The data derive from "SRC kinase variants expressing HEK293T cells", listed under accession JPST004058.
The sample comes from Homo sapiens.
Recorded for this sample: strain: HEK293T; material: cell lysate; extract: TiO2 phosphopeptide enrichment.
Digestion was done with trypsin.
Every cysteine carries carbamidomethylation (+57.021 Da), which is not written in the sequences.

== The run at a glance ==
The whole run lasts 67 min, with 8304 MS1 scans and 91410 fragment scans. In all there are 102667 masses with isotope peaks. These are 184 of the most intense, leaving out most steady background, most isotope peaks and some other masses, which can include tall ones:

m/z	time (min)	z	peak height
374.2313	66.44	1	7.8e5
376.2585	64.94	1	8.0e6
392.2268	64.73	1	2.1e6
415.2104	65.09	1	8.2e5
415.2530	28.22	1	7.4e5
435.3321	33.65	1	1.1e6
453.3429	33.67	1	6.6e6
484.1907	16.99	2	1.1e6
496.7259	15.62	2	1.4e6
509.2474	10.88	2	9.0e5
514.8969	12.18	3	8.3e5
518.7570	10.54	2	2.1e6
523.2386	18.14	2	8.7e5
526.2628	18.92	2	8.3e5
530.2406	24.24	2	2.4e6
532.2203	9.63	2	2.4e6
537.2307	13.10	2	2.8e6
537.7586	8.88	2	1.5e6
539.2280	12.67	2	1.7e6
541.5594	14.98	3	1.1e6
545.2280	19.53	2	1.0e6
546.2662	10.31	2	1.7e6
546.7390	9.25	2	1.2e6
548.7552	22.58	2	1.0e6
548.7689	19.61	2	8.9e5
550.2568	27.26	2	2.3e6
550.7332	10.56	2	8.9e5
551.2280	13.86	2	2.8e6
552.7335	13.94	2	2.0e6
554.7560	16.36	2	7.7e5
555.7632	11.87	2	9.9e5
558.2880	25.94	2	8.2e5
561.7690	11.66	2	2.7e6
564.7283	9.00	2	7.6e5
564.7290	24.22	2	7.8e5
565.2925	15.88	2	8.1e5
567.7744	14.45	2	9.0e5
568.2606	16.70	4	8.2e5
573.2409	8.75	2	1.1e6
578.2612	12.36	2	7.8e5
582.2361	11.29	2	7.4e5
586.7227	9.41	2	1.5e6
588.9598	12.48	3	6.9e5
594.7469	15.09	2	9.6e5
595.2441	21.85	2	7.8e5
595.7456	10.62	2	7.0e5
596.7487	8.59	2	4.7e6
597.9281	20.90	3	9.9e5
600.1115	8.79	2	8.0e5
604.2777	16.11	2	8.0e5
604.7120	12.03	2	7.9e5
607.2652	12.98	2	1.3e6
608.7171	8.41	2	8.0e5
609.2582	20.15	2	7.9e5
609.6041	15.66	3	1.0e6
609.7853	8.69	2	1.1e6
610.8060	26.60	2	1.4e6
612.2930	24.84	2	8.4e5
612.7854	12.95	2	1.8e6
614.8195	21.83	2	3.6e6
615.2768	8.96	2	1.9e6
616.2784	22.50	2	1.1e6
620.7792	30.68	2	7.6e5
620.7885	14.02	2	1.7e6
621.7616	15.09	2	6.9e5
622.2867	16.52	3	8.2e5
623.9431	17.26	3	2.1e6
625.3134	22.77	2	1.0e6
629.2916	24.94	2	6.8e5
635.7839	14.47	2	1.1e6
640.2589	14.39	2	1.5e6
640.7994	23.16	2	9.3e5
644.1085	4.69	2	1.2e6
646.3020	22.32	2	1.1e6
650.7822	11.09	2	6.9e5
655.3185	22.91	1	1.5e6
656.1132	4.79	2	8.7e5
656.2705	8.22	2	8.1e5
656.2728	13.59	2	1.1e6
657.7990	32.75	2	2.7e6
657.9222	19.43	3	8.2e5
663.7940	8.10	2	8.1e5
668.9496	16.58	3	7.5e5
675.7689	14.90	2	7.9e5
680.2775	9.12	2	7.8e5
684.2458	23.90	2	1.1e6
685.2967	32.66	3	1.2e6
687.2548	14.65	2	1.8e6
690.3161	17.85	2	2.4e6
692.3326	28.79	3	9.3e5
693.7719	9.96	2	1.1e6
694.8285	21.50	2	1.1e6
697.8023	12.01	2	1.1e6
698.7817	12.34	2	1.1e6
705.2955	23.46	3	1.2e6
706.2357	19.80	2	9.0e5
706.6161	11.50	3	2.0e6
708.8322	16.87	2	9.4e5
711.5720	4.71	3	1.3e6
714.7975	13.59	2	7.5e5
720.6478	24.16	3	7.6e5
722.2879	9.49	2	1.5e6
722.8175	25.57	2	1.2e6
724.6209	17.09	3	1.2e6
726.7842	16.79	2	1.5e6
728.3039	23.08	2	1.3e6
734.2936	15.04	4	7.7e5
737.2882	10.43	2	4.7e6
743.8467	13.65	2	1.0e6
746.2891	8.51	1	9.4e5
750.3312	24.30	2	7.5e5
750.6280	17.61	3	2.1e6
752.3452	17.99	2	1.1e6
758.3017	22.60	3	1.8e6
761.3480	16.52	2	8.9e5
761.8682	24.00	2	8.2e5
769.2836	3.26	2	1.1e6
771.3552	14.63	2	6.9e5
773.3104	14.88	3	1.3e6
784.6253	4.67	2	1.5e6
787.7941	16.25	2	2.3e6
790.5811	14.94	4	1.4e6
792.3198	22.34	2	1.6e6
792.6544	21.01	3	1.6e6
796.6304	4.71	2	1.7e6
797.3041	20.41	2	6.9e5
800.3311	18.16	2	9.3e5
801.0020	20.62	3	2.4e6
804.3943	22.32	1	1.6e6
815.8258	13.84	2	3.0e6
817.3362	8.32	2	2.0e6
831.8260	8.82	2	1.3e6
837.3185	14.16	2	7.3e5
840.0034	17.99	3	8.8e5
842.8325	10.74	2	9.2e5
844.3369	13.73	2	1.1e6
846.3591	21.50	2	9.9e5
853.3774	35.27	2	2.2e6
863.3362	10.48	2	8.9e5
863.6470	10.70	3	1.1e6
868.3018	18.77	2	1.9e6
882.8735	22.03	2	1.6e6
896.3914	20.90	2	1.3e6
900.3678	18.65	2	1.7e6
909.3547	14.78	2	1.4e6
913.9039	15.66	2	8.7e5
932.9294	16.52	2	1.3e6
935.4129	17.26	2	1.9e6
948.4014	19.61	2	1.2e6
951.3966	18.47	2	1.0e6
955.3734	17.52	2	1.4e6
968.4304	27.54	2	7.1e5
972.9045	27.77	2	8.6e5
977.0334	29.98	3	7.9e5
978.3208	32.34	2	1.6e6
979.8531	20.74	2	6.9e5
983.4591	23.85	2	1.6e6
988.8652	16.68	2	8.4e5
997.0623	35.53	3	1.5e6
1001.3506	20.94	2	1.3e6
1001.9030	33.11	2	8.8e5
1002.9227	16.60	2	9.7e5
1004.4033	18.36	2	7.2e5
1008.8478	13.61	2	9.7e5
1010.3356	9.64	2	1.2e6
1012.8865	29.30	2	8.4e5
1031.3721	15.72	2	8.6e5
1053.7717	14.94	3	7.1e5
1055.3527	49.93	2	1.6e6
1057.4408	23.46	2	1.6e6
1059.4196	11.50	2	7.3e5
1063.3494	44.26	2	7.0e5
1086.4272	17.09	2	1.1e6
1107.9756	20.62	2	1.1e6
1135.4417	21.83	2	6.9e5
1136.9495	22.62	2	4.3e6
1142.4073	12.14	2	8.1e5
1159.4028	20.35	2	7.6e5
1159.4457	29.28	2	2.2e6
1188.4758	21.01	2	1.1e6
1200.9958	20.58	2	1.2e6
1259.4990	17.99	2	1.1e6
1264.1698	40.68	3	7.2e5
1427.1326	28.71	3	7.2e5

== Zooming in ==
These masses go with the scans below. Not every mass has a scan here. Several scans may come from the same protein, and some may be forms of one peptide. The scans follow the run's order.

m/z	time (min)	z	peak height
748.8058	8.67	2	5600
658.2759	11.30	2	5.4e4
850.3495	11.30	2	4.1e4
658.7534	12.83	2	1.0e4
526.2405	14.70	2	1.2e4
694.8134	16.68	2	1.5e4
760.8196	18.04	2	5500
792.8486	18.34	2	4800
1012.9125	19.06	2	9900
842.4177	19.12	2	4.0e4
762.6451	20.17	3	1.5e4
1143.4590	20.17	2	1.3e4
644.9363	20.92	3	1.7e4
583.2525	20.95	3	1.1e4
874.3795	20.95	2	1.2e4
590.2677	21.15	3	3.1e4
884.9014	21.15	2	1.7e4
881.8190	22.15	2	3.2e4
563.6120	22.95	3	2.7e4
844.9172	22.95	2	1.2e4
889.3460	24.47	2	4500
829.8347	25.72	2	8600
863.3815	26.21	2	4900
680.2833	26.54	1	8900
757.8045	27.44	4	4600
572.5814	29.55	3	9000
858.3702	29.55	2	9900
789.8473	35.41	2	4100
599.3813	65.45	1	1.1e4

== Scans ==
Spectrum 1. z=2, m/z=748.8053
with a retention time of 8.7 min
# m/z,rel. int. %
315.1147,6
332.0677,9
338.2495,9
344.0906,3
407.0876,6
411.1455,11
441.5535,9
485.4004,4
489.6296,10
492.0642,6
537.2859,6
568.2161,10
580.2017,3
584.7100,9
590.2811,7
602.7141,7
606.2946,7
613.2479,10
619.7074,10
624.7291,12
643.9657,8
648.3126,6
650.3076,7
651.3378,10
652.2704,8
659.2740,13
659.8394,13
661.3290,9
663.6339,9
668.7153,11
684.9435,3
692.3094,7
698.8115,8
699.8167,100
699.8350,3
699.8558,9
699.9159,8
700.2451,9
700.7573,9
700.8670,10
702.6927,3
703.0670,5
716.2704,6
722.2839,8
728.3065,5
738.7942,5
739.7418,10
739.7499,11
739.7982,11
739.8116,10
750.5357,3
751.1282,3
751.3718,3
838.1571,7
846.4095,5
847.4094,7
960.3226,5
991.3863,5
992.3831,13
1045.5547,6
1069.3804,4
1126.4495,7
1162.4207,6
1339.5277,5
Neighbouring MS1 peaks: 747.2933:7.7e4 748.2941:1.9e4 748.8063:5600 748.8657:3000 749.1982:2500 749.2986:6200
Labelled peaks: 722.2839 is y6 | 960.3226 is y8 +S[+79.9663]A | 537.2859 is b4 | 991.3863 is b8 | 606.2946 is b5-H3PO4 | 699.8167 is precursor-H3PO4 2+ | 739.7982 is precursor-H2O 2+
Shortlist: {"KKT[+79.9663]VS[+79.9663]ASESEDR": "75%", "KKT[+79.9663]VSAS[+79.9663]ESEDR": "10%"}
From: Cell cycle progression protein 1 (CCPG1, Q9ULG6)

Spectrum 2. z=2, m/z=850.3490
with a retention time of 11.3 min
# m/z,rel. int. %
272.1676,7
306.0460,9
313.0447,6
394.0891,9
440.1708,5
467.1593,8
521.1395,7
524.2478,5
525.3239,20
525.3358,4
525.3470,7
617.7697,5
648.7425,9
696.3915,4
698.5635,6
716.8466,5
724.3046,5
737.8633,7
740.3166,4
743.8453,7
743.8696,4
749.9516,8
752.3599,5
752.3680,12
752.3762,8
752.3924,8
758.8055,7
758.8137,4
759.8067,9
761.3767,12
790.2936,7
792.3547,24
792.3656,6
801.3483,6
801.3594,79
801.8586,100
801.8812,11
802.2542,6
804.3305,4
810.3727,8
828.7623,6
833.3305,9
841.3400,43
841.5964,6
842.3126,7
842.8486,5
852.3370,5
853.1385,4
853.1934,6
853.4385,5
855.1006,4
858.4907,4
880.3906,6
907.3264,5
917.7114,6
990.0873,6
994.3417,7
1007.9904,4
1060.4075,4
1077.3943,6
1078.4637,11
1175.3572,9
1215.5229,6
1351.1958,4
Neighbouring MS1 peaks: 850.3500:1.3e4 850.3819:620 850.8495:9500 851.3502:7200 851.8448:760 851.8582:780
Labelled peaks: 272.1676 is y2 +PR | 525.3239 is y4 +PR | 524.2478 is b5 | 740.3166 is b7 +SE | 907.3264 is b8 +S[+79.9663] | 994.3417 is b9 +S | 1175.3572 is b10 +T[+79.9663] | 1078.4637 is y9-H3PO4 | 1215.5229 is y10-H3PO4 | 648.7425 is y10-NH3 2+ | 1077.3943 is b10-H3PO4 | 801.3594 is precursor-H3PO4 2+ | 841.3400 is precursor-H2O 2+ | 521.1395 is internal HSES[+79.9663] | 801.8586 is precursor-H3PO4 2+ 13C
Shortlist: {"LSGEHSES[+79.9663]ST[+79.9663]PRPR": "45%", "LSGEHS[+79.9663]ESST[+79.9663]PRPR": "25%", "LSGEHSESS[+79.9663]T[+79.9663]PRPR": "15%", "LSGEHSES[+79.9663]S[+79.9663]TPRPR": "5%"}
From: Pogo transposable element with ZNF domain (POGZ, Q7Z3K3)

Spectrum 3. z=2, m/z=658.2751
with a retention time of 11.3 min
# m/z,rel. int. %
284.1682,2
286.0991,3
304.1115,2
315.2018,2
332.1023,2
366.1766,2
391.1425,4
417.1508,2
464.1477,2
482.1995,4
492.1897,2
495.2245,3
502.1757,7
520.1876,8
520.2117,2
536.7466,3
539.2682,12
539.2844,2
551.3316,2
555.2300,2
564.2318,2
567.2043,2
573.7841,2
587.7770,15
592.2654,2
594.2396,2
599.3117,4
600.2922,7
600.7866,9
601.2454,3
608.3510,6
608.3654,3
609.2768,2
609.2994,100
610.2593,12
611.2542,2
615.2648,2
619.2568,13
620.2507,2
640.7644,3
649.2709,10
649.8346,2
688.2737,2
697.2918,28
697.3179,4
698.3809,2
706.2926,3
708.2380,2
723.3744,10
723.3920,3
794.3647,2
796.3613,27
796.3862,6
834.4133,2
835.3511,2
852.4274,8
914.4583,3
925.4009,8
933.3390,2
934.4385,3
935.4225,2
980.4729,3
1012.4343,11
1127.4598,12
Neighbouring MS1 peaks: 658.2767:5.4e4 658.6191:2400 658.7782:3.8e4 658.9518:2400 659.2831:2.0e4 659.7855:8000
Labelled peaks: 315.2018 is y3 +PAK | 482.1995 is y4 +S[+79.9663] | 610.2593 is y5 +Q | 697.2918 is y6 +S | 796.3613 is y7 +V | 925.4009 is y8 +E | 1012.4343 is y9 +S | 1127.4598 is y10 +D | 564.2318 is y10 2+ | 304.1115 is b3 +STD | 391.1425 is b4 +S | 520.1876 is b5 +E | 619.2568 is b6 +V | 706.2926 is b7 +S | 599.3117 is y6-H3PO4 | 698.3809 is y7-H3PO4 | 914.4583 is y9-H3PO4 | 555.2300 is y10-H2O 2+ | 286.0991 is b3-H2O | 502.1757 is b5-H2O | 601.2454 is b6-H2O | 688.2737 is b7-H2O | 492.1897 is a5 | 649.2709 is precursor-H2O 2+
Shortlist: {"STDSEVSQS[+79.9663]PAK": "99%"}
From: CCR4-NOT transcription complex subunit 3 (CNOT3, O75175)

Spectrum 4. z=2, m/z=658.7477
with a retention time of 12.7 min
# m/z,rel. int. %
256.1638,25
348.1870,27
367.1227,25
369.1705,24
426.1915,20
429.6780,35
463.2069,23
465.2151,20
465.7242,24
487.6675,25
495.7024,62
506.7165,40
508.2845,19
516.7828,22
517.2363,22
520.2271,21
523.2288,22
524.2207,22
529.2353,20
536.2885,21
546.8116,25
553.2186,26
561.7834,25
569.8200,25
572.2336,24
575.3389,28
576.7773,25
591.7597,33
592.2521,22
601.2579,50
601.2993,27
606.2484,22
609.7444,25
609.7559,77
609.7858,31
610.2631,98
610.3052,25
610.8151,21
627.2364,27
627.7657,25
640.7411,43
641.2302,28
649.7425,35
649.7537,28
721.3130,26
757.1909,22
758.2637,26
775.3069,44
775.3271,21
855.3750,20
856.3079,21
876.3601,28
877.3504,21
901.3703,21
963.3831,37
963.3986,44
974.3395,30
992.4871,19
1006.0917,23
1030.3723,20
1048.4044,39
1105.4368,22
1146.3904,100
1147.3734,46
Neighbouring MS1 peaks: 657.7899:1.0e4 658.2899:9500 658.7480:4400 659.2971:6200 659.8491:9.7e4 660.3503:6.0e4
Labelled peaks: 348.1870 is y3 +SNK | 463.2069 is y4 +D | 592.2521 is y5 +E | 721.3130 is y6 +E | 495.7024 is y9-H3PO4 2+ | 1105.4368 is y10-H3PO4 | 553.2186 is y10-H3PO4 2+ | 369.1705 is b4-H3PO4 | 609.7559 is precursor-H3PO4 2+ | 649.7425 is precursor-H2O 2+ | 610.2631 is precursor-H3PO4 2+ 13C
Shortlist: {"LDAS[+79.9663]EEEDSNK": "95%"}
From: Zinc finger Ran-binding domain-containing protein 2 (ZRANB2, O95218)

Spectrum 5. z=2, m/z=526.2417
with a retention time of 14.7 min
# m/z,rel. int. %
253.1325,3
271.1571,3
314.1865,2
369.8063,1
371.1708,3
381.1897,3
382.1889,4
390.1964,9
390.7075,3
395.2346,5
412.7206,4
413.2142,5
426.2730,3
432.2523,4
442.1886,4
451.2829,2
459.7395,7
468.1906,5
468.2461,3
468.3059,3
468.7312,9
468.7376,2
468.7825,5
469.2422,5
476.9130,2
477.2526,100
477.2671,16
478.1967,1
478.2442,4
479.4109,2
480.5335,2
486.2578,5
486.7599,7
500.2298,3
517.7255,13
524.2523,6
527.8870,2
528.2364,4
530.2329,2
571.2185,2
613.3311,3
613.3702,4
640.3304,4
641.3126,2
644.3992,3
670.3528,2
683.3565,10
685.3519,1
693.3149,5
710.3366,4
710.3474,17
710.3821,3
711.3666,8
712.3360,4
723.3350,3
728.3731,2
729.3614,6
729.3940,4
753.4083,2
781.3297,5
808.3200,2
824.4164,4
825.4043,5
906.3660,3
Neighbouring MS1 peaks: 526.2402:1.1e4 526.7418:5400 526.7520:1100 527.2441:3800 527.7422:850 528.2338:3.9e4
Labelled peaks: 524.2523 is y4 | 781.3297 is y6 +PC | 528.2364 is b4 | 641.3126 is b5 +L | 808.3200 is b6 +S[+79.9663] | 426.2730 is y4-H3PO4 | 683.3565 is y6-H3PO4 | 710.3366 is b6-H3PO4 | 477.2526 is precursor-H3PO4 2+ | 517.7255 is precursor-NH3 2+
Shortlist: {"NRPCLS[+79.9663]PK": "99%"}
From: Microtubule-associated protein tau (MAPT, P10636)

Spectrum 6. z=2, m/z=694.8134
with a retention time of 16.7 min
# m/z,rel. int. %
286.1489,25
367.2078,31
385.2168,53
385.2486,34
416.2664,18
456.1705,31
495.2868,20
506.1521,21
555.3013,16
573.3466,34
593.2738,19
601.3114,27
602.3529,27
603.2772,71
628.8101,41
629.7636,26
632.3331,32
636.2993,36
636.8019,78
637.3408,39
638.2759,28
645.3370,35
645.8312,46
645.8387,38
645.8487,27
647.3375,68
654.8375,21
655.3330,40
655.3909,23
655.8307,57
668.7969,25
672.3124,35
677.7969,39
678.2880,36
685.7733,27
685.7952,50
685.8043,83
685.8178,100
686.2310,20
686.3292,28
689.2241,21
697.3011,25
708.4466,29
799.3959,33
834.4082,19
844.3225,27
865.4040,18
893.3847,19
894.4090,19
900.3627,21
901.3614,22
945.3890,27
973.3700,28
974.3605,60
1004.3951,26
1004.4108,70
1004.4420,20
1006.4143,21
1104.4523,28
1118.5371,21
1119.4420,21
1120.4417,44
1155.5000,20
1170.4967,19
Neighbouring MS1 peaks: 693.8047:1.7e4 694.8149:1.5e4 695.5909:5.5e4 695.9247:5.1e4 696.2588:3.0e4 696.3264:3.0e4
Labelled peaks: 416.2664 is y3 +IQR | 1004.4108 is y7 | 1119.4420 is y8 +D | 638.2759 is y9 2+ +R | 385.2168 is b3 +IRD | 844.3225 is b6 +SEY[+79.9663] | 973.3700 is b7 +E | 286.1489 is y2-NH3 | 900.3627 is y6-NH3 | 629.7636 is y9-NH3 2+ | 367.2078 is b3-H2O | 645.8312 is precursor-H3PO4 2+ | 685.8043 is precursor-H2O 2+ | 901.3614 is y6-NH3 13C
Shortlist: {"IRDSEY[+79.9663]EIQR": "95%", "IRDS[+79.9663]EYEIQR": "5%"}
From: Centromere protein C (CENPC, Q03188)

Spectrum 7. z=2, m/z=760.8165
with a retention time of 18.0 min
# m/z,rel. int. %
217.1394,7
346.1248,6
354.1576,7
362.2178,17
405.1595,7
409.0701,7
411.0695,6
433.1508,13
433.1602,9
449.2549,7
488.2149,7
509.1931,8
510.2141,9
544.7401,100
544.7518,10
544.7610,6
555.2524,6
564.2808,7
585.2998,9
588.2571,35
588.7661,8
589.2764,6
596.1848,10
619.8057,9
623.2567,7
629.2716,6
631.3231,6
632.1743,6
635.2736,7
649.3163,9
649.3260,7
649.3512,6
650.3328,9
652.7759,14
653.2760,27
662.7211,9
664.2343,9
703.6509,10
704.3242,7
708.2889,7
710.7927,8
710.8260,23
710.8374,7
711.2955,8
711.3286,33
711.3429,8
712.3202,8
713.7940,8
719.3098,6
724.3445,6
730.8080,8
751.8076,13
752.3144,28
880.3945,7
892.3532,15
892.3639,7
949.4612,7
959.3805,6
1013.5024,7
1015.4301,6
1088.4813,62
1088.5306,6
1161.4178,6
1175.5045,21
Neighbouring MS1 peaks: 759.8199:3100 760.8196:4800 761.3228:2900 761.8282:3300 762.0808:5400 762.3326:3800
Labelled peaks: 649.3260 is y6 | 892.3532 is y7 +Y[+79.9663] | 1088.4813 is y9 +PV | 544.7401 is y9 2+ | 1175.5045 is y10 +S | 588.2571 is y10 2+ | 652.7759 is y11 2+ +E | 346.1248 is b3 +SEE | 433.1602 is b4 +S | 629.2716 is b6 +PV | 631.3231 is y6-H2O | 708.2889 is y12-H2O 2+ | 405.1595 is a4 | 751.8076 is precursor-H2O 2+ | 752.3144 is precursor-NH3 2+
Shortlist: {"SEESPVY[+79.9663]SNSSVR": "90%"}
From: Centromere protein C (CENPC, Q03188)

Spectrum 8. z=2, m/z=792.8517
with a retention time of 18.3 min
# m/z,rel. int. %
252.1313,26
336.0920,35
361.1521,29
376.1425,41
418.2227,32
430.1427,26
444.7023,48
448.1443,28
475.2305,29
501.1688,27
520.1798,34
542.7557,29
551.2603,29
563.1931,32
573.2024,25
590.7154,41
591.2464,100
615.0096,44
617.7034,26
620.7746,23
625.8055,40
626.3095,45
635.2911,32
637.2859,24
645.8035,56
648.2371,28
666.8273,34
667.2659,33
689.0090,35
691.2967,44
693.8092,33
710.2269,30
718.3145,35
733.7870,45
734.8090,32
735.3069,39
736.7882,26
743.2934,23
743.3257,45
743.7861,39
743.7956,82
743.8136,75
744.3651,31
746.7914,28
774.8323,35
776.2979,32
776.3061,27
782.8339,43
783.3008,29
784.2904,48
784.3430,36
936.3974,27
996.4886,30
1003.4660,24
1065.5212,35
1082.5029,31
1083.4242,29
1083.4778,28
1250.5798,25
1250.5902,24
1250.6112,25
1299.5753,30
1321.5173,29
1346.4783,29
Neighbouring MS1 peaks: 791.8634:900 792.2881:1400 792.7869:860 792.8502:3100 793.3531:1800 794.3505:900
Labelled peaks: 1065.5212 is y11 | 336.0920 is b3 +PGT[+79.9663] | 520.1798 is b5 +PS | 666.8273 is y14-H3PO4 2+ | 735.3069 is y15-H2O 2+ | 573.2024 is b6-H2O | 784.3430 is precursor-NH3 2+
Shortlist: {"PGT[+79.9663]PSAEGGSTSSTLR": "35%", "PGTPS[+79.9663]AEGGSTSSTLR": "10%"}
From: General transcription factor IIF subunit 1 (GTF2F1, P35269), if the peptide is right

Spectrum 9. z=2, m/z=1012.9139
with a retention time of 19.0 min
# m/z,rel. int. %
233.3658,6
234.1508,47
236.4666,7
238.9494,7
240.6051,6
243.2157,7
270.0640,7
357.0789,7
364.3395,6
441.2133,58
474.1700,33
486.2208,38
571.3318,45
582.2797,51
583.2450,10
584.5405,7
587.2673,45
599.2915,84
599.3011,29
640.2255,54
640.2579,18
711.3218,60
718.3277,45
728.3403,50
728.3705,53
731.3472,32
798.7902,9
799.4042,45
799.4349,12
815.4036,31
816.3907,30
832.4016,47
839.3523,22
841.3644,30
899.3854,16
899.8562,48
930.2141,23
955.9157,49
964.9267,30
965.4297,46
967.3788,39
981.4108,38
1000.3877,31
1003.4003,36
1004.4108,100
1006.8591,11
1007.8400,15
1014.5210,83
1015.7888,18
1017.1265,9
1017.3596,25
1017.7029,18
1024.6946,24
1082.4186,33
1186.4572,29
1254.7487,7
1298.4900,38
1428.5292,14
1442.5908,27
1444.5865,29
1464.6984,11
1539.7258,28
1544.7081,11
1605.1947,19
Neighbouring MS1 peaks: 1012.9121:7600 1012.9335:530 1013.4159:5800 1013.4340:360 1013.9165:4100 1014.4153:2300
Labelled peaks: 583.2450 is y5 | 839.3523 is y7 +QQ | 486.2208 is b4 | 599.3011 is b5 +L | 728.3403 is b6 +E | 1186.4572 is b9 +SQY[+79.9663] | 1442.5908 is b11 +QQ | 640.2255 is y10-H2O 2+ | 582.2797 is b5-NH3 | 711.3218 is b6-NH3 | 1004.4108 is precursor-NH3 2+
Shortlist: {"INEELESQY[+79.9663]QQSM[+15.9949]DSK": "85%"}
From: Small acidic protein (SMAP, O00193)

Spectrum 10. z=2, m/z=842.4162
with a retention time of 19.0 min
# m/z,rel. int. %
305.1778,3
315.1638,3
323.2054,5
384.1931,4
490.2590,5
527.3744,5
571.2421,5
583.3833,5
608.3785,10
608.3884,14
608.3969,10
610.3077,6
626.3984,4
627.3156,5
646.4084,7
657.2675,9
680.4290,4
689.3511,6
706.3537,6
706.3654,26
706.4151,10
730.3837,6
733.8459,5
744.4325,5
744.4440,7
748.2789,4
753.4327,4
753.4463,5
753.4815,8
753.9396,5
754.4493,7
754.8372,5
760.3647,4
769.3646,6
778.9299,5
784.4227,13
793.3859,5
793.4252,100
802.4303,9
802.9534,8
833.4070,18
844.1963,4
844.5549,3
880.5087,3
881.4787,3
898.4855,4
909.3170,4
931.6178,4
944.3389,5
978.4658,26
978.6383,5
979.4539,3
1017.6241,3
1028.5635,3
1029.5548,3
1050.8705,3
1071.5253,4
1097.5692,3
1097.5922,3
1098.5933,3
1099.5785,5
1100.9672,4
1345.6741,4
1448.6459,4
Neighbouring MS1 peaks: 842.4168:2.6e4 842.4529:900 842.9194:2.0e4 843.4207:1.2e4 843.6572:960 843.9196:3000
Labelled peaks: 305.1778 is y3 +SAK | 978.4658 is y9 | 706.3654 is b6 | 1028.5635 is b9 +PPK | 733.8459 is b13 2+ | 769.3646 is b14 2+ +A | 571.2421 is y10-H2O 2+ | 608.3884 is b6-H3PO4 | 1017.6241 is b10-H3PO4 | 1097.5922 is b10-H2O | 760.3647 is b14-H2O 2+ | 793.4252 is precursor-H3PO4 2+ | 833.4070 is precursor-H2O 2+ | 323.2054 is internal PPK | 1098.5933 is b10-H2O 13C
Shortlist: {"VAVVRT[+79.9663]PPKSPS[+79.9663]SAK": "40%", "VAVVRT[+79.9663]PPKS[+79.9663]PSSAK": "35%", "VAVVRT[+79.9663]PPKSPSS[+79.9663]AK": "15%"}
From: Microtubule-associated protein tau (MAPT, P10636)

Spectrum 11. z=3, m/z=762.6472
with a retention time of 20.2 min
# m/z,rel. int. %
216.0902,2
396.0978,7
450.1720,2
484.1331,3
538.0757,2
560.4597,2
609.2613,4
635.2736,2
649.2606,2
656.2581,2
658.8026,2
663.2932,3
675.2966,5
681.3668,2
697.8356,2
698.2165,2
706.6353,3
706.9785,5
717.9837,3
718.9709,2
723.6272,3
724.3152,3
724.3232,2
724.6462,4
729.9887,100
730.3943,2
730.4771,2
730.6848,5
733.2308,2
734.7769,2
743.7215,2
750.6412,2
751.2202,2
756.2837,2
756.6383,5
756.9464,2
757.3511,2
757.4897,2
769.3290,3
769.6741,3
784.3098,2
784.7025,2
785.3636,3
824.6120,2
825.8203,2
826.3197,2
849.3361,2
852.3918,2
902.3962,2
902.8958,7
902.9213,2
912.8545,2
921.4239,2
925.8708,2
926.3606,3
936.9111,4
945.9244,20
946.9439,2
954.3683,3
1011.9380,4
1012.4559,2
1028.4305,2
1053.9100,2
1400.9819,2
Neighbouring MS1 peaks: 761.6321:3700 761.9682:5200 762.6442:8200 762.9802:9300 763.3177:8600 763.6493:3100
Labelled peaks: 902.3962 is y17 2+ | 945.9244 is y18 2+ +S | 706.9785 is y20 3+ +PM | 396.0978 is b3 +S[+79.9663]PM | 698.2165 is b6 +STN | 734.7769 is b14 2+ | 784.3098 is b15 2+ +V | 912.8545 is b17 2+ +EQ | 936.9111 is y18-H2O 2+ | 729.9887 is precursor-H3PO4 3+ | 756.6383 is precursor-H2O 3+
Shortlist: {"S[+79.9663]PMSTNSSVHTGSDVEQDAEK": "85%"}
From: MYND-type zinc finger-containing chromatin reader ZMYND8 (ZMYND8, Q9ULU4)

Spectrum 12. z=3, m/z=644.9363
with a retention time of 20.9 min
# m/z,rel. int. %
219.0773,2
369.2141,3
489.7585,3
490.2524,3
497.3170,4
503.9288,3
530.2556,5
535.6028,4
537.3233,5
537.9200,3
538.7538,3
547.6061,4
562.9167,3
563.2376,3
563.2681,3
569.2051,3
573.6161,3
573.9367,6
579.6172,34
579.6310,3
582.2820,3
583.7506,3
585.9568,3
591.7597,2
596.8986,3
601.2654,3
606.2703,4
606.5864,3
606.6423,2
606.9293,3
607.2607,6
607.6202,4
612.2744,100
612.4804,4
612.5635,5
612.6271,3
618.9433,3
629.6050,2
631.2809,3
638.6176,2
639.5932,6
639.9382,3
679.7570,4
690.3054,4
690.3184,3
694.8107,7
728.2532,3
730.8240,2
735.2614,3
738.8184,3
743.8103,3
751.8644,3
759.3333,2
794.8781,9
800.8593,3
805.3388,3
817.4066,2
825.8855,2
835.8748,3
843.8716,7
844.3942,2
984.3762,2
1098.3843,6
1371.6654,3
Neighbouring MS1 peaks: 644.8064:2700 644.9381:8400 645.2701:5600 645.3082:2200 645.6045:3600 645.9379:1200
Labelled peaks: 537.3233 is y4 | 817.4066 is y6 +LS[+79.9663] | 538.7538 is y9 2+ +GSD | 679.7570 is y11 2+ +DS[+79.9663] | 743.8103 is y12 2+ +K | 843.8716 is y14 2+ +SL | 562.9167 is y14 3+ | 690.3184 is b6 | 489.7585 is y9-H3PO4 2+ | 694.8107 is y12-H3PO4 2+ | 794.8781 is y14-H3PO4 2+ | 759.3333 is b7-H3PO4 | 1098.3843 is b10-H2O | 219.0773 is a2 | 612.2744 is precursor-H3PO4 3+
Shortlist: {"DMSLKDS[+79.9663]GSDLS[+79.9663]HRPK": "65%", "DMSLKDS[+79.9663]GS[+79.9663]DLSHRPK": "20%"}
From: Histone acetyltransferase KAT7 (KAT7, O95251)

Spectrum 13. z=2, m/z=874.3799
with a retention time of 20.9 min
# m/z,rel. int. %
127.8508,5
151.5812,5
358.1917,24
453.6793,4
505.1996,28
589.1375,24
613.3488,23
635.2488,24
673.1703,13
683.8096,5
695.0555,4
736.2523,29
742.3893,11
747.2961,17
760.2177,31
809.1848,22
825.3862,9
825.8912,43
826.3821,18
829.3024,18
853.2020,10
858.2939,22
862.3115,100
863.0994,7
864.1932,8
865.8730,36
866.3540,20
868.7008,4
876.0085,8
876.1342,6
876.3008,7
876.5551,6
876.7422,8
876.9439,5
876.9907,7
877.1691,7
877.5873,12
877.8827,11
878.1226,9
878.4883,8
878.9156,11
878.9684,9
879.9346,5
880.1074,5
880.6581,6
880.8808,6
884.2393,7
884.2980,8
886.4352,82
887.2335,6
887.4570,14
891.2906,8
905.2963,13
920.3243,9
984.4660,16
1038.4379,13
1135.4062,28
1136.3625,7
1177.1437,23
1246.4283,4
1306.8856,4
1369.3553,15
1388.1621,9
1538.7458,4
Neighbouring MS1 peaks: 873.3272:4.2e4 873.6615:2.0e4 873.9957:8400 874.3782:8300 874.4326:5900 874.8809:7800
Labelled peaks: 613.3488 is y5 | 742.3893 is y6 +E | 886.4352 is y8 +GS | 747.2961 is b5 | 862.3115 is b6 +D | 1135.4062 is b9 +GSE | 825.3862 is precursor-H3PO4 2+ | 865.8730 is precursor-NH3 2+
Shortlist: {"RAEY[+79.9663]FDGSEPVQNR": "90%"}
From: Pre-mRNA-splicing factor SYF1 (XAB2, Q9HCS7)

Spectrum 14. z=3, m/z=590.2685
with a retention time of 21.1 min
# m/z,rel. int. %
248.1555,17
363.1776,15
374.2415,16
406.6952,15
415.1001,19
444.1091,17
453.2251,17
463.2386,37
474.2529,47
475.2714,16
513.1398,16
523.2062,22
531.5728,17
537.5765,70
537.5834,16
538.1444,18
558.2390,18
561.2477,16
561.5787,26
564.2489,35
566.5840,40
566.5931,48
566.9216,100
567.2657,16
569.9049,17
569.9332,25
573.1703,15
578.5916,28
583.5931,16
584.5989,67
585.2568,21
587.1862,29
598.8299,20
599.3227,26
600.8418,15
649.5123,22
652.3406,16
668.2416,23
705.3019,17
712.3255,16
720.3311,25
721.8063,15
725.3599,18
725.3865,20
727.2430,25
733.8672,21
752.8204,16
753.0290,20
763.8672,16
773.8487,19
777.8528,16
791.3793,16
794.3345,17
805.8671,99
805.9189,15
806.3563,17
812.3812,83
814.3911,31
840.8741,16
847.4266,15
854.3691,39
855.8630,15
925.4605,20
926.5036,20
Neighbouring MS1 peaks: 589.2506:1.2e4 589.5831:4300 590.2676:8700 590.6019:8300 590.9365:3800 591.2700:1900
Labelled peaks: 248.1555 is y2 +TK | 474.2529 is y4 +PE | 725.3599 is y6 +HN | 363.1776 is y6 2+ | 812.3812 is y7 +S | 406.6952 is y7 2+ | 925.4605 is y8 +I | 463.2386 is y8 2+ | 720.3311 is y12 2+ | 805.8671 is y14 2+ +GN | 537.5765 is y14 3+ | 566.5840 is y15 3+ +S | 573.1703 is b5 | 840.8741 is y15-NH3 2+ | 727.2430 is b7-H2O | 752.8204 is b14-NH3 2+ | 584.5989 is precursor-NH3 3+ | 415.1001 is internal GNY[+79.9663]
Shortlist: {"ASGNY[+79.9663]ATVISHNPETK": "98%"}
From: Large ribosomal subunit protein uL2 (RPL8, P62917)

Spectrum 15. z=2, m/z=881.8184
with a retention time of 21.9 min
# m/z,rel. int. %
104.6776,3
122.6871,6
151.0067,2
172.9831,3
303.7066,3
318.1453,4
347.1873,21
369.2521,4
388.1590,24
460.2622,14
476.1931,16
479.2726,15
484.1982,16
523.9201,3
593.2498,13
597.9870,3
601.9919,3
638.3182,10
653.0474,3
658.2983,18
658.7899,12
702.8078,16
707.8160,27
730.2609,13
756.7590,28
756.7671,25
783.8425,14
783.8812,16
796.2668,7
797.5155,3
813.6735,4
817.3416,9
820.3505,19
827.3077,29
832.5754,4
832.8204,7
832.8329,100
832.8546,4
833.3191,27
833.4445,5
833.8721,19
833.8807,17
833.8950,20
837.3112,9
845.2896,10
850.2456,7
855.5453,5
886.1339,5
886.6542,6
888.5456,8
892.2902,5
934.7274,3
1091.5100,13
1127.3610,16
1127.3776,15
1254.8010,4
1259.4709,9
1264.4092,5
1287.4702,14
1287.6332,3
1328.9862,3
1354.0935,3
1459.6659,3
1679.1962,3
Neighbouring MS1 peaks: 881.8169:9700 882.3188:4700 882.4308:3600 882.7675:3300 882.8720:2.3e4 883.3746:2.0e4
Labelled peaks: 347.1873 is y3 +EAK | 730.2609 is y6 +SDT[+79.9663] | 845.2896 is y7 +D | 756.7671 is y12 2+ | 388.1590 is b3 +YSH | 832.8329 is precursor-H3PO4 2+
Shortlist: {"YSHSY[+79.9663]LSDSDT[+79.9663]EAK": "30%", "YSHSY[+79.9663]LSDS[+79.9663]DTEAK": "30%", "YSHS[+79.9663]YLSDSDT[+79.9663]EAK": "10%", "YSHS[+79.9663]YLSDS[+79.9663]DTEAK": "5%"}
From: Unconventional myosin-XVIIIa (MYO18A, Q92614), if the peptide is right

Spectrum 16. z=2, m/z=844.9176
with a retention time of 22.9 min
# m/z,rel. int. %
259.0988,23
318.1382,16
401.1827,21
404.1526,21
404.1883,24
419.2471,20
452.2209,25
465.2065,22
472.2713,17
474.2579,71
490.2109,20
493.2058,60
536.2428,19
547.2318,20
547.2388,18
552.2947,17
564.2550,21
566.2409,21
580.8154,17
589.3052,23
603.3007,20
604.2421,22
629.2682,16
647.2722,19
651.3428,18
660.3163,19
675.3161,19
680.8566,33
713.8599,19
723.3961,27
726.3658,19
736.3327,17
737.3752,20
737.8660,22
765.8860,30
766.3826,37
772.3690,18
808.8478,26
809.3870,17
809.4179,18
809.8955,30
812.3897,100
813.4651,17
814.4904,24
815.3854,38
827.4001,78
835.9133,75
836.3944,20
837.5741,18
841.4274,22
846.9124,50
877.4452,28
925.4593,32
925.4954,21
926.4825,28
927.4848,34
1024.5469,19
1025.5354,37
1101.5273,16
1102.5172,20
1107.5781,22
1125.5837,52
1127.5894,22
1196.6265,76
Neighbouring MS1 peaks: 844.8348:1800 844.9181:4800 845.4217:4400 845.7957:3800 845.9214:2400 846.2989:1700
Compared with scan 14, this peptide measures about 79.96 Da lighter. Recurring here: that scan's y4, y7 and y8. Shifted by that mass, divided by the ion's charge: scan 14's b5 to 493.2058, y14 2+ to 765.8860.
Labelled peaks: 474.2579 is y4 | 812.3897 is y7 +SHN | 925.4593 is y8 +I | 1024.5469 is y9 +V | 1125.5837 is y10 +T | 1196.6265 is y11 +A | 737.3752 is y13 2+ +NY | 765.8860 is y14 2+ +G | 809.3870 is y15 2+ +S | 493.2058 is b5 | 877.4452 is b9 | 1101.5273 is b11 +SH | 1107.5781 is y10-H2O | 647.2722 is b7-H2O | 465.2065 is a5 | 835.9133 is precursor-H2O 2+ | 836.3944 is precursor-NH3 2+ | 766.3826 is y14 2+ 13C | 809.8955 is y15 2+ 13C
Shortlist: {"ASGNYATVISHNPETK": "99%"}
From: Large ribosomal subunit protein uL2 (RPL8, P62917)

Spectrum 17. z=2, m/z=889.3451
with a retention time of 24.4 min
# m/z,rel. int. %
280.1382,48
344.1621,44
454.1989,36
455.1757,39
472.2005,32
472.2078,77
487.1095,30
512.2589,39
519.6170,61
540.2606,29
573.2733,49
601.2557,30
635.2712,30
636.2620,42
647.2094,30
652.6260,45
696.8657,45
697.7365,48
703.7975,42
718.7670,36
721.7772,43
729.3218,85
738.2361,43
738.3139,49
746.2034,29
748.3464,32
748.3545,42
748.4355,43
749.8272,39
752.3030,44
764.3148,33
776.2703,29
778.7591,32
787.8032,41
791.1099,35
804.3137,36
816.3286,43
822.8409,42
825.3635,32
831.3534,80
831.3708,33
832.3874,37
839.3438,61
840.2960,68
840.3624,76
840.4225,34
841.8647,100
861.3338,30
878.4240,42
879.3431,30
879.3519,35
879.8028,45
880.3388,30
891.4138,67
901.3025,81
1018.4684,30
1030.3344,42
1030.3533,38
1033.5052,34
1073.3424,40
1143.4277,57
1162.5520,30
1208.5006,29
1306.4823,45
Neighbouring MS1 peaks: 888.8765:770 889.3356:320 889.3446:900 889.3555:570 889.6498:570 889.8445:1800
Labelled peaks: 487.1095 is y4 | 901.3025 is y7 +REE | 1030.3344 is y8 +E | 1143.4277 is y9 +I | 1306.4823 is y10 +Y | 472.2005 is b4 | 635.2712 is b5 +Y | 748.3545 is b6 +I | 1033.5052 is b8 +ER | 1162.5520 is b9 +E | 647.2094 is y6-H3PO4 | 1208.5006 is y10-H3PO4 | 816.3286 is y13-NH3 2+ | 454.1989 is b4-H2O | 455.1757 is b4-NH3 | 573.2733 is b9-NH3 2+ | 738.3139 is b12-H3PO4 2+ | 840.3624 is precursor-H3PO4 2+ | 880.3388 is precursor-H2O 2+
Shortlist: {"ENVEYIEREES[+79.9663]DGE": "98%"}
From: Zinc finger Ran-binding domain-containing protein 2 (ZRANB2, O95218)

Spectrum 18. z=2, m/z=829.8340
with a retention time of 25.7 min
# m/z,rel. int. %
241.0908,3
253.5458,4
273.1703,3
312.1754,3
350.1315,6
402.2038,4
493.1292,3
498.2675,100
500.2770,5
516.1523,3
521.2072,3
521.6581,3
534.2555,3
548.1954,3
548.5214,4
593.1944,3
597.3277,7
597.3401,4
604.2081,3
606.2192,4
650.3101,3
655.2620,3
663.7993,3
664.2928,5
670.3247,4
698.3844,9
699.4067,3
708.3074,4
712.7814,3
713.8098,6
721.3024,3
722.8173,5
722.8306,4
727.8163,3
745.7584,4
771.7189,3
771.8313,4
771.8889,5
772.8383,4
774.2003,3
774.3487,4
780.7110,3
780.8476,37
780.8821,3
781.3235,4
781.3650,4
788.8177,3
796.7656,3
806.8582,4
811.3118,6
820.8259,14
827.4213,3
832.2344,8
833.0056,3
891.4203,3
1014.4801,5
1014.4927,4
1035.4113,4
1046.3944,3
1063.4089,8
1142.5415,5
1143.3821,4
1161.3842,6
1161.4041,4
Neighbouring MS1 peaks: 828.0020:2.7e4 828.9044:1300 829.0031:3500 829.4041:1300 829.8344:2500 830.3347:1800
Labelled peaks: 498.2675 is y4 | 597.3401 is y5 +V | 698.3844 is y6 +T | 827.4213 is y7 +E | 1142.5415 is y10 +EGE | 655.2620 is y11 2+ +S[+79.9663] | 712.7814 is y12 2+ +D | 350.1315 is b3 +FSD | 832.2344 is b7 | 1161.4041 is b10 +ETV | 663.7993 is y12-H3PO4 2+ | 548.1954 is b5-H3PO4 | 1063.4089 is b10-H3PO4 | 1143.3821 is b10-H2O | 780.8476 is precursor-H3PO4 2+ | 820.8259 is precursor-H2O 2+
Shortlist: {"FSDS[+79.9663]EGEETVPEPR": "98%"}
From: Battenin (CLN3, Q13286)

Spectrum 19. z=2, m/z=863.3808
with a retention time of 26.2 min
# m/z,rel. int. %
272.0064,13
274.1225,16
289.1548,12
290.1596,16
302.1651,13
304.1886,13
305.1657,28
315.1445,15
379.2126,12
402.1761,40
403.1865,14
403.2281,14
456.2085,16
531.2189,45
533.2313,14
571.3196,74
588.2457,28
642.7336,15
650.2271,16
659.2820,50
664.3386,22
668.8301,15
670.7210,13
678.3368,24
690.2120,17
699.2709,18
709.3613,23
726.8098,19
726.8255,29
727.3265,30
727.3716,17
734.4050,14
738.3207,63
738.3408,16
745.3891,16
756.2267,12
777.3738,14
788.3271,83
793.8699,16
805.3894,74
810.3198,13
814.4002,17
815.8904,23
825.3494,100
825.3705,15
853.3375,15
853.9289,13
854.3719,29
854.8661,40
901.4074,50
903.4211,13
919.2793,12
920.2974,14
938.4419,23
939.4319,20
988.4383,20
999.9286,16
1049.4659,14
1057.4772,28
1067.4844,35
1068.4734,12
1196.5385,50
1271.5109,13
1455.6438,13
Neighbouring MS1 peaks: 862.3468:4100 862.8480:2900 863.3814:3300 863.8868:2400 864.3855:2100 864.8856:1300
Labelled peaks: 403.2281 is y3 +VER | 571.3196 is y5 +PA | 738.3207 is y6 +S[+79.9663] | 825.3494 is y7 +S | 938.4419 is y8 +I | 1067.4844 is y9 +E | 726.8255 is y13 2+ | 274.1225 is b2 +CL | 402.1761 is b3 +Q | 531.2189 is b4 +E | 588.2457 is b5 +G | 659.2820 is b6 +A | 788.3271 is b7 +E | 901.4074 is b8 +I | 988.4383 is b9 +S | 727.3716 is y7-H3PO4 | 1049.4659 is y9-H2O | 1057.4772 is b10-H3PO4 | 814.4002 is precursor-H3PO4 2+ | 854.3719 is precursor-H2O 2+ | 854.8661 is precursor-NH3 2+ | 727.3265 is y13 2+ 13C
Shortlist: {"CLQEGAEISS[+79.9663]PAVER": "99%"}
From: Zinc phosphodiesterase ELAC protein 2 (ELAC2, Q9BQ52)

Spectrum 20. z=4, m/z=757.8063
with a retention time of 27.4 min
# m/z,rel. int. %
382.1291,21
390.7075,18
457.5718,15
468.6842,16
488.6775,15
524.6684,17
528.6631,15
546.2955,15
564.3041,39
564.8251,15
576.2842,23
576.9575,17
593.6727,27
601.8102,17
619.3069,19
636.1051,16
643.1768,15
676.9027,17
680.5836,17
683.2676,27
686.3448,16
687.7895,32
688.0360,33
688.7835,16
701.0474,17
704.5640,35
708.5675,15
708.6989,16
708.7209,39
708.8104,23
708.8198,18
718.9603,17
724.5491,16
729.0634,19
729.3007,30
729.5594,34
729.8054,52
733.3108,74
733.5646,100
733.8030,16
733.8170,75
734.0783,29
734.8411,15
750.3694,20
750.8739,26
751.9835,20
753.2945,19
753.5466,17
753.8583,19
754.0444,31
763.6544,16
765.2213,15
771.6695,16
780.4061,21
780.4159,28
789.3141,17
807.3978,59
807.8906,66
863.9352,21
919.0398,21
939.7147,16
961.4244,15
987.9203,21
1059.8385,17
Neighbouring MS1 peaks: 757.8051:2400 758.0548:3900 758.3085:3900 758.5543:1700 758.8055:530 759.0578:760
Labelled peaks: nothing assigned
Shortlist: not identified

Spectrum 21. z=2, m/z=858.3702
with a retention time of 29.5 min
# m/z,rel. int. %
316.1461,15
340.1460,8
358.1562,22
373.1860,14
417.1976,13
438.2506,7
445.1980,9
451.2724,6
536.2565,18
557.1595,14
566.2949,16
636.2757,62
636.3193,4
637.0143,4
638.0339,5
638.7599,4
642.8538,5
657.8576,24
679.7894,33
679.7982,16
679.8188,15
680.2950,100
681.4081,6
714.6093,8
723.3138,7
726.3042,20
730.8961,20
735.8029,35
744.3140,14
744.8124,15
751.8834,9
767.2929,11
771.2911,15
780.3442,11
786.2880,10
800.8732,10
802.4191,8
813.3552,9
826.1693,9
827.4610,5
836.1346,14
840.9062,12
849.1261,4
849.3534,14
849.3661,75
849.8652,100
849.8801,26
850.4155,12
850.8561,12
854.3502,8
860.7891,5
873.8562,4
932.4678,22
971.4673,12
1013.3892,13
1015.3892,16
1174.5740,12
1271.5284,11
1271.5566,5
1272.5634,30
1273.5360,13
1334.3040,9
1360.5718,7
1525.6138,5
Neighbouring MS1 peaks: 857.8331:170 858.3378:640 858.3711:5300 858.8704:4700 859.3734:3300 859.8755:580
Labelled peaks: 451.2724 is y3 +YIR | 566.2949 is y4 +D | 802.4191 is y6 +VH | 1271.5566 is y9 +PY[+79.9663]E | 636.2757 is y9 2+ | 679.7894 is y10 2+ +S | 744.3140 is y11 2+ +E | 358.1562 is b3 +EVE | 445.1980 is b4 +S | 1013.3892 is b8 | 735.8029 is y11-NH3 2+ | 340.1460 is b3-H2O | 417.1976 is a4 | 849.3661 is precursor-H2O 2+ | 849.8652 is precursor-NH3 2+ | 744.8124 is y11 2+ 13C
Shortlist: {"EVESPY[+79.9663]EVHDYIR": "99%"}
From: GRB10-interacting GYF protein 2 (GIGYF2, Q6Y7W6)

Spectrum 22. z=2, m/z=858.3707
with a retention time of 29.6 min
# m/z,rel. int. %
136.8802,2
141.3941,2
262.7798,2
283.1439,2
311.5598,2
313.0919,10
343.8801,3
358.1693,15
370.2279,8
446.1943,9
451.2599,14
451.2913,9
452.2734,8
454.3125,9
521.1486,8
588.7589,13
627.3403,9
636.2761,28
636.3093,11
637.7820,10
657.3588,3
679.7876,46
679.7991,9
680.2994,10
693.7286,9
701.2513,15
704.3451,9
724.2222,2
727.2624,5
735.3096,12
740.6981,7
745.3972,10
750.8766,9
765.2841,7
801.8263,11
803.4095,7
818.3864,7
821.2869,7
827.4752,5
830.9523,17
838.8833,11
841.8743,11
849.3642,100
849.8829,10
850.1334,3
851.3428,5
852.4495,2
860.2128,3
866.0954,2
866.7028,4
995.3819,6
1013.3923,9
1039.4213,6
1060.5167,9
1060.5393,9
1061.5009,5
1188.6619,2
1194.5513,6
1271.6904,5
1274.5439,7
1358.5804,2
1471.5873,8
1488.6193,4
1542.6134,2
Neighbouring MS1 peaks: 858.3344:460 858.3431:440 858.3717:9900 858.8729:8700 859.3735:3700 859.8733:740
The same precursor as scan 21 and at about the same time. Shared peaks include that scan's b8, y9 2+ and y10 2+.
Labelled peaks: 451.2599 is y3 +YIR | 636.2761 is y9 2+ | 1358.5804 is y10 +S | 679.7876 is y10 2+ | 1013.3923 is b8 | 735.3096 is y11-H2O 2+ | 995.3819 is b8-H2O | 849.3642 is precursor-H2O 2+ | 821.2869 is internal PY[+79.9663]EVHD
Shortlist: {"EVESPY[+79.9663]EVHDYIR": "75%"}
From: GRB10-interacting GYF protein 2 (GIGYF2, Q6Y7W6), if the peptide is right

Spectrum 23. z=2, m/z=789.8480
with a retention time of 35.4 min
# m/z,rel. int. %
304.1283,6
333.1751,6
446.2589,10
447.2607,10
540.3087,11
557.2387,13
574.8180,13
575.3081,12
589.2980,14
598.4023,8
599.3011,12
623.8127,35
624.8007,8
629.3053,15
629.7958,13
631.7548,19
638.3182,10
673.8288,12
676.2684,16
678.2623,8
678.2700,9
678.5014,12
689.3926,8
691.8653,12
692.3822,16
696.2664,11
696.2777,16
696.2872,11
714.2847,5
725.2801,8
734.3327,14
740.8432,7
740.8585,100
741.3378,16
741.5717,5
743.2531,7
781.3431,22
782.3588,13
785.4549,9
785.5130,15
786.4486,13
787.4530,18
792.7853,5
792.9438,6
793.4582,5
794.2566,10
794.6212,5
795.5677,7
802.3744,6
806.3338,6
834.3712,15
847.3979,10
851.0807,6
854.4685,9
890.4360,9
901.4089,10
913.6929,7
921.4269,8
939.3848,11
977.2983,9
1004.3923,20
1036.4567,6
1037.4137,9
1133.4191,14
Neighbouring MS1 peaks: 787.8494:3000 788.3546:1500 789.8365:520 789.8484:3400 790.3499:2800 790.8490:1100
Labelled peaks: 333.1751 is y3 +GEK | 446.2589 is y4 +L | 575.3081 is y5 +E | 785.4549 is y7 +PL | 589.2980 is y10 2+ +PKS[+79.9663] | 794.2566 is b6 | 1004.3923 is b8 +PL | 1133.4191 is b9 +E | 854.4685 is y8-H3PO4 | 540.3087 is y10-H3PO4 2+ | 623.8127 is y11-H3PO4 2+ | 304.1283 is b3-H3PO4 | 696.2777 is b6-H3PO4 | 740.8585 is precursor-H3PO4 2+ | 781.3431 is precursor-NH3 2+
Shortlist: {"SFS[+79.9663]PKS[+79.9663]PLELGEK": "98%"}
From: NGFI-A-binding protein 2 (NAB2, Q15742)

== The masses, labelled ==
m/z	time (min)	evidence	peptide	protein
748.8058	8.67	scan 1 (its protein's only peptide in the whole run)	KKT[+79.9663]VS[+79.9663]ASESEDR (site uncertain)	CCPG1 (rests on one peptide)
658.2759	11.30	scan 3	STDSEVSQS[+79.9663]PAK	CNOT3
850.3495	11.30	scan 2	LSGEHSES[+79.9663]ST[+79.9663]PRPR (site uncertain)	POGZ
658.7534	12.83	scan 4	LDAS[+79.9663]EEEDSNK	ZRANB2
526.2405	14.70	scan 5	NRPCLS[+79.9663]PK	MAPT
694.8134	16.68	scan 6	IRDSEY[+79.9663]EIQR (site uncertain)	CENPC
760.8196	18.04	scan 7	SEESPVY[+79.9663]SNSSVR	CENPC
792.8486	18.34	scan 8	PGT[+79.9663]PSAEGGSTSSTLR (only a guess)	GTF2F1, if the peptide is right
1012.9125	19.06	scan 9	INEELESQY[+79.9663]QQSM[+15.9949]DSK	SMAP
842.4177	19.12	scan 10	VAVVRT[+79.9663]PPKSPS[+79.9663]SAK (site uncertain)	MAPT
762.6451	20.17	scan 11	S[+79.9663]PMSTNSSVHTGSDVEQDAEK	ZMYND8
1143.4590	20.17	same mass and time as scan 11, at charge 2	S[+79.9663]PMSTNSSVHTGSDVEQDAEK	ZMYND8
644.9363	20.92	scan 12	DMSLKDS[+79.9663]GSDLS[+79.9663]HRPK (site uncertain)	KAT7
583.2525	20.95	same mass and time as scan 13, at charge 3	RAEY[+79.9663]FDGSEPVQNR	XAB2
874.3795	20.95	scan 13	RAEY[+79.9663]FDGSEPVQNR	XAB2
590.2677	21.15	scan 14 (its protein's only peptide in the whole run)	ASGNY[+79.9663]ATVISHNPETK	RPL8 (rests on one peptide)
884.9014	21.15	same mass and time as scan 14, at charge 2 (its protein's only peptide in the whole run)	ASGNY[+79.9663]ATVISHNPETK	RPL8 (rests on one peptide)
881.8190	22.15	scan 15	YSHSY[+79.9663]LSDSDT[+79.9663]EAK (only a guess)	MYO18A, if the peptide is right
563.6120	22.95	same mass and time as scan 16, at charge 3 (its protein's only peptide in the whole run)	ASGNYATVISHNPETK	RPL8 (rests on one peptide)
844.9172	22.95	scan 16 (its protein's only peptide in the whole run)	ASGNYATVISHNPETK	RPL8 (rests on one peptide)
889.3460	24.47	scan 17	ENVEYIEREES[+79.9663]DGE	ZRANB2
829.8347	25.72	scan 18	FSDS[+79.9663]EGEETVPEPR	CLN3
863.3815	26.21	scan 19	CLQEGAEISS[+79.9663]PAVER	ELAC2
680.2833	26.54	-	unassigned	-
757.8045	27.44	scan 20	unassigned	-
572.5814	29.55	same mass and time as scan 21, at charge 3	EVESPY[+79.9663]EVHDYIR	GIGYF2
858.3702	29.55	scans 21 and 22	EVESPY[+79.9663]EVHDYIR	GIGYF2
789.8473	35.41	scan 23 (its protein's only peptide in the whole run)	SFS[+79.9663]PKS[+79.9663]PLELGEK	NAB2 (rests on one peptide)
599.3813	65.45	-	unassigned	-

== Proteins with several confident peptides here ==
- Scans 4 and 17: 2 peptides of Zinc finger Ran-binding domain-containing protein 2 (ZRANB2, O95218). These scans cover residues 110-123 and 185-195 of its 330 residues.
- Scans 5 and 10: 2 peptides of Microtubule-associated protein tau (MAPT, P10636). These scans cover residues 406-413 and 543-557 of its 758 residues.
- Scans 6 and 7: 2 peptides of Centromere protein C (CENPC, Q03188). These scans cover residues 247-256 and 535-547 of its 943 residues.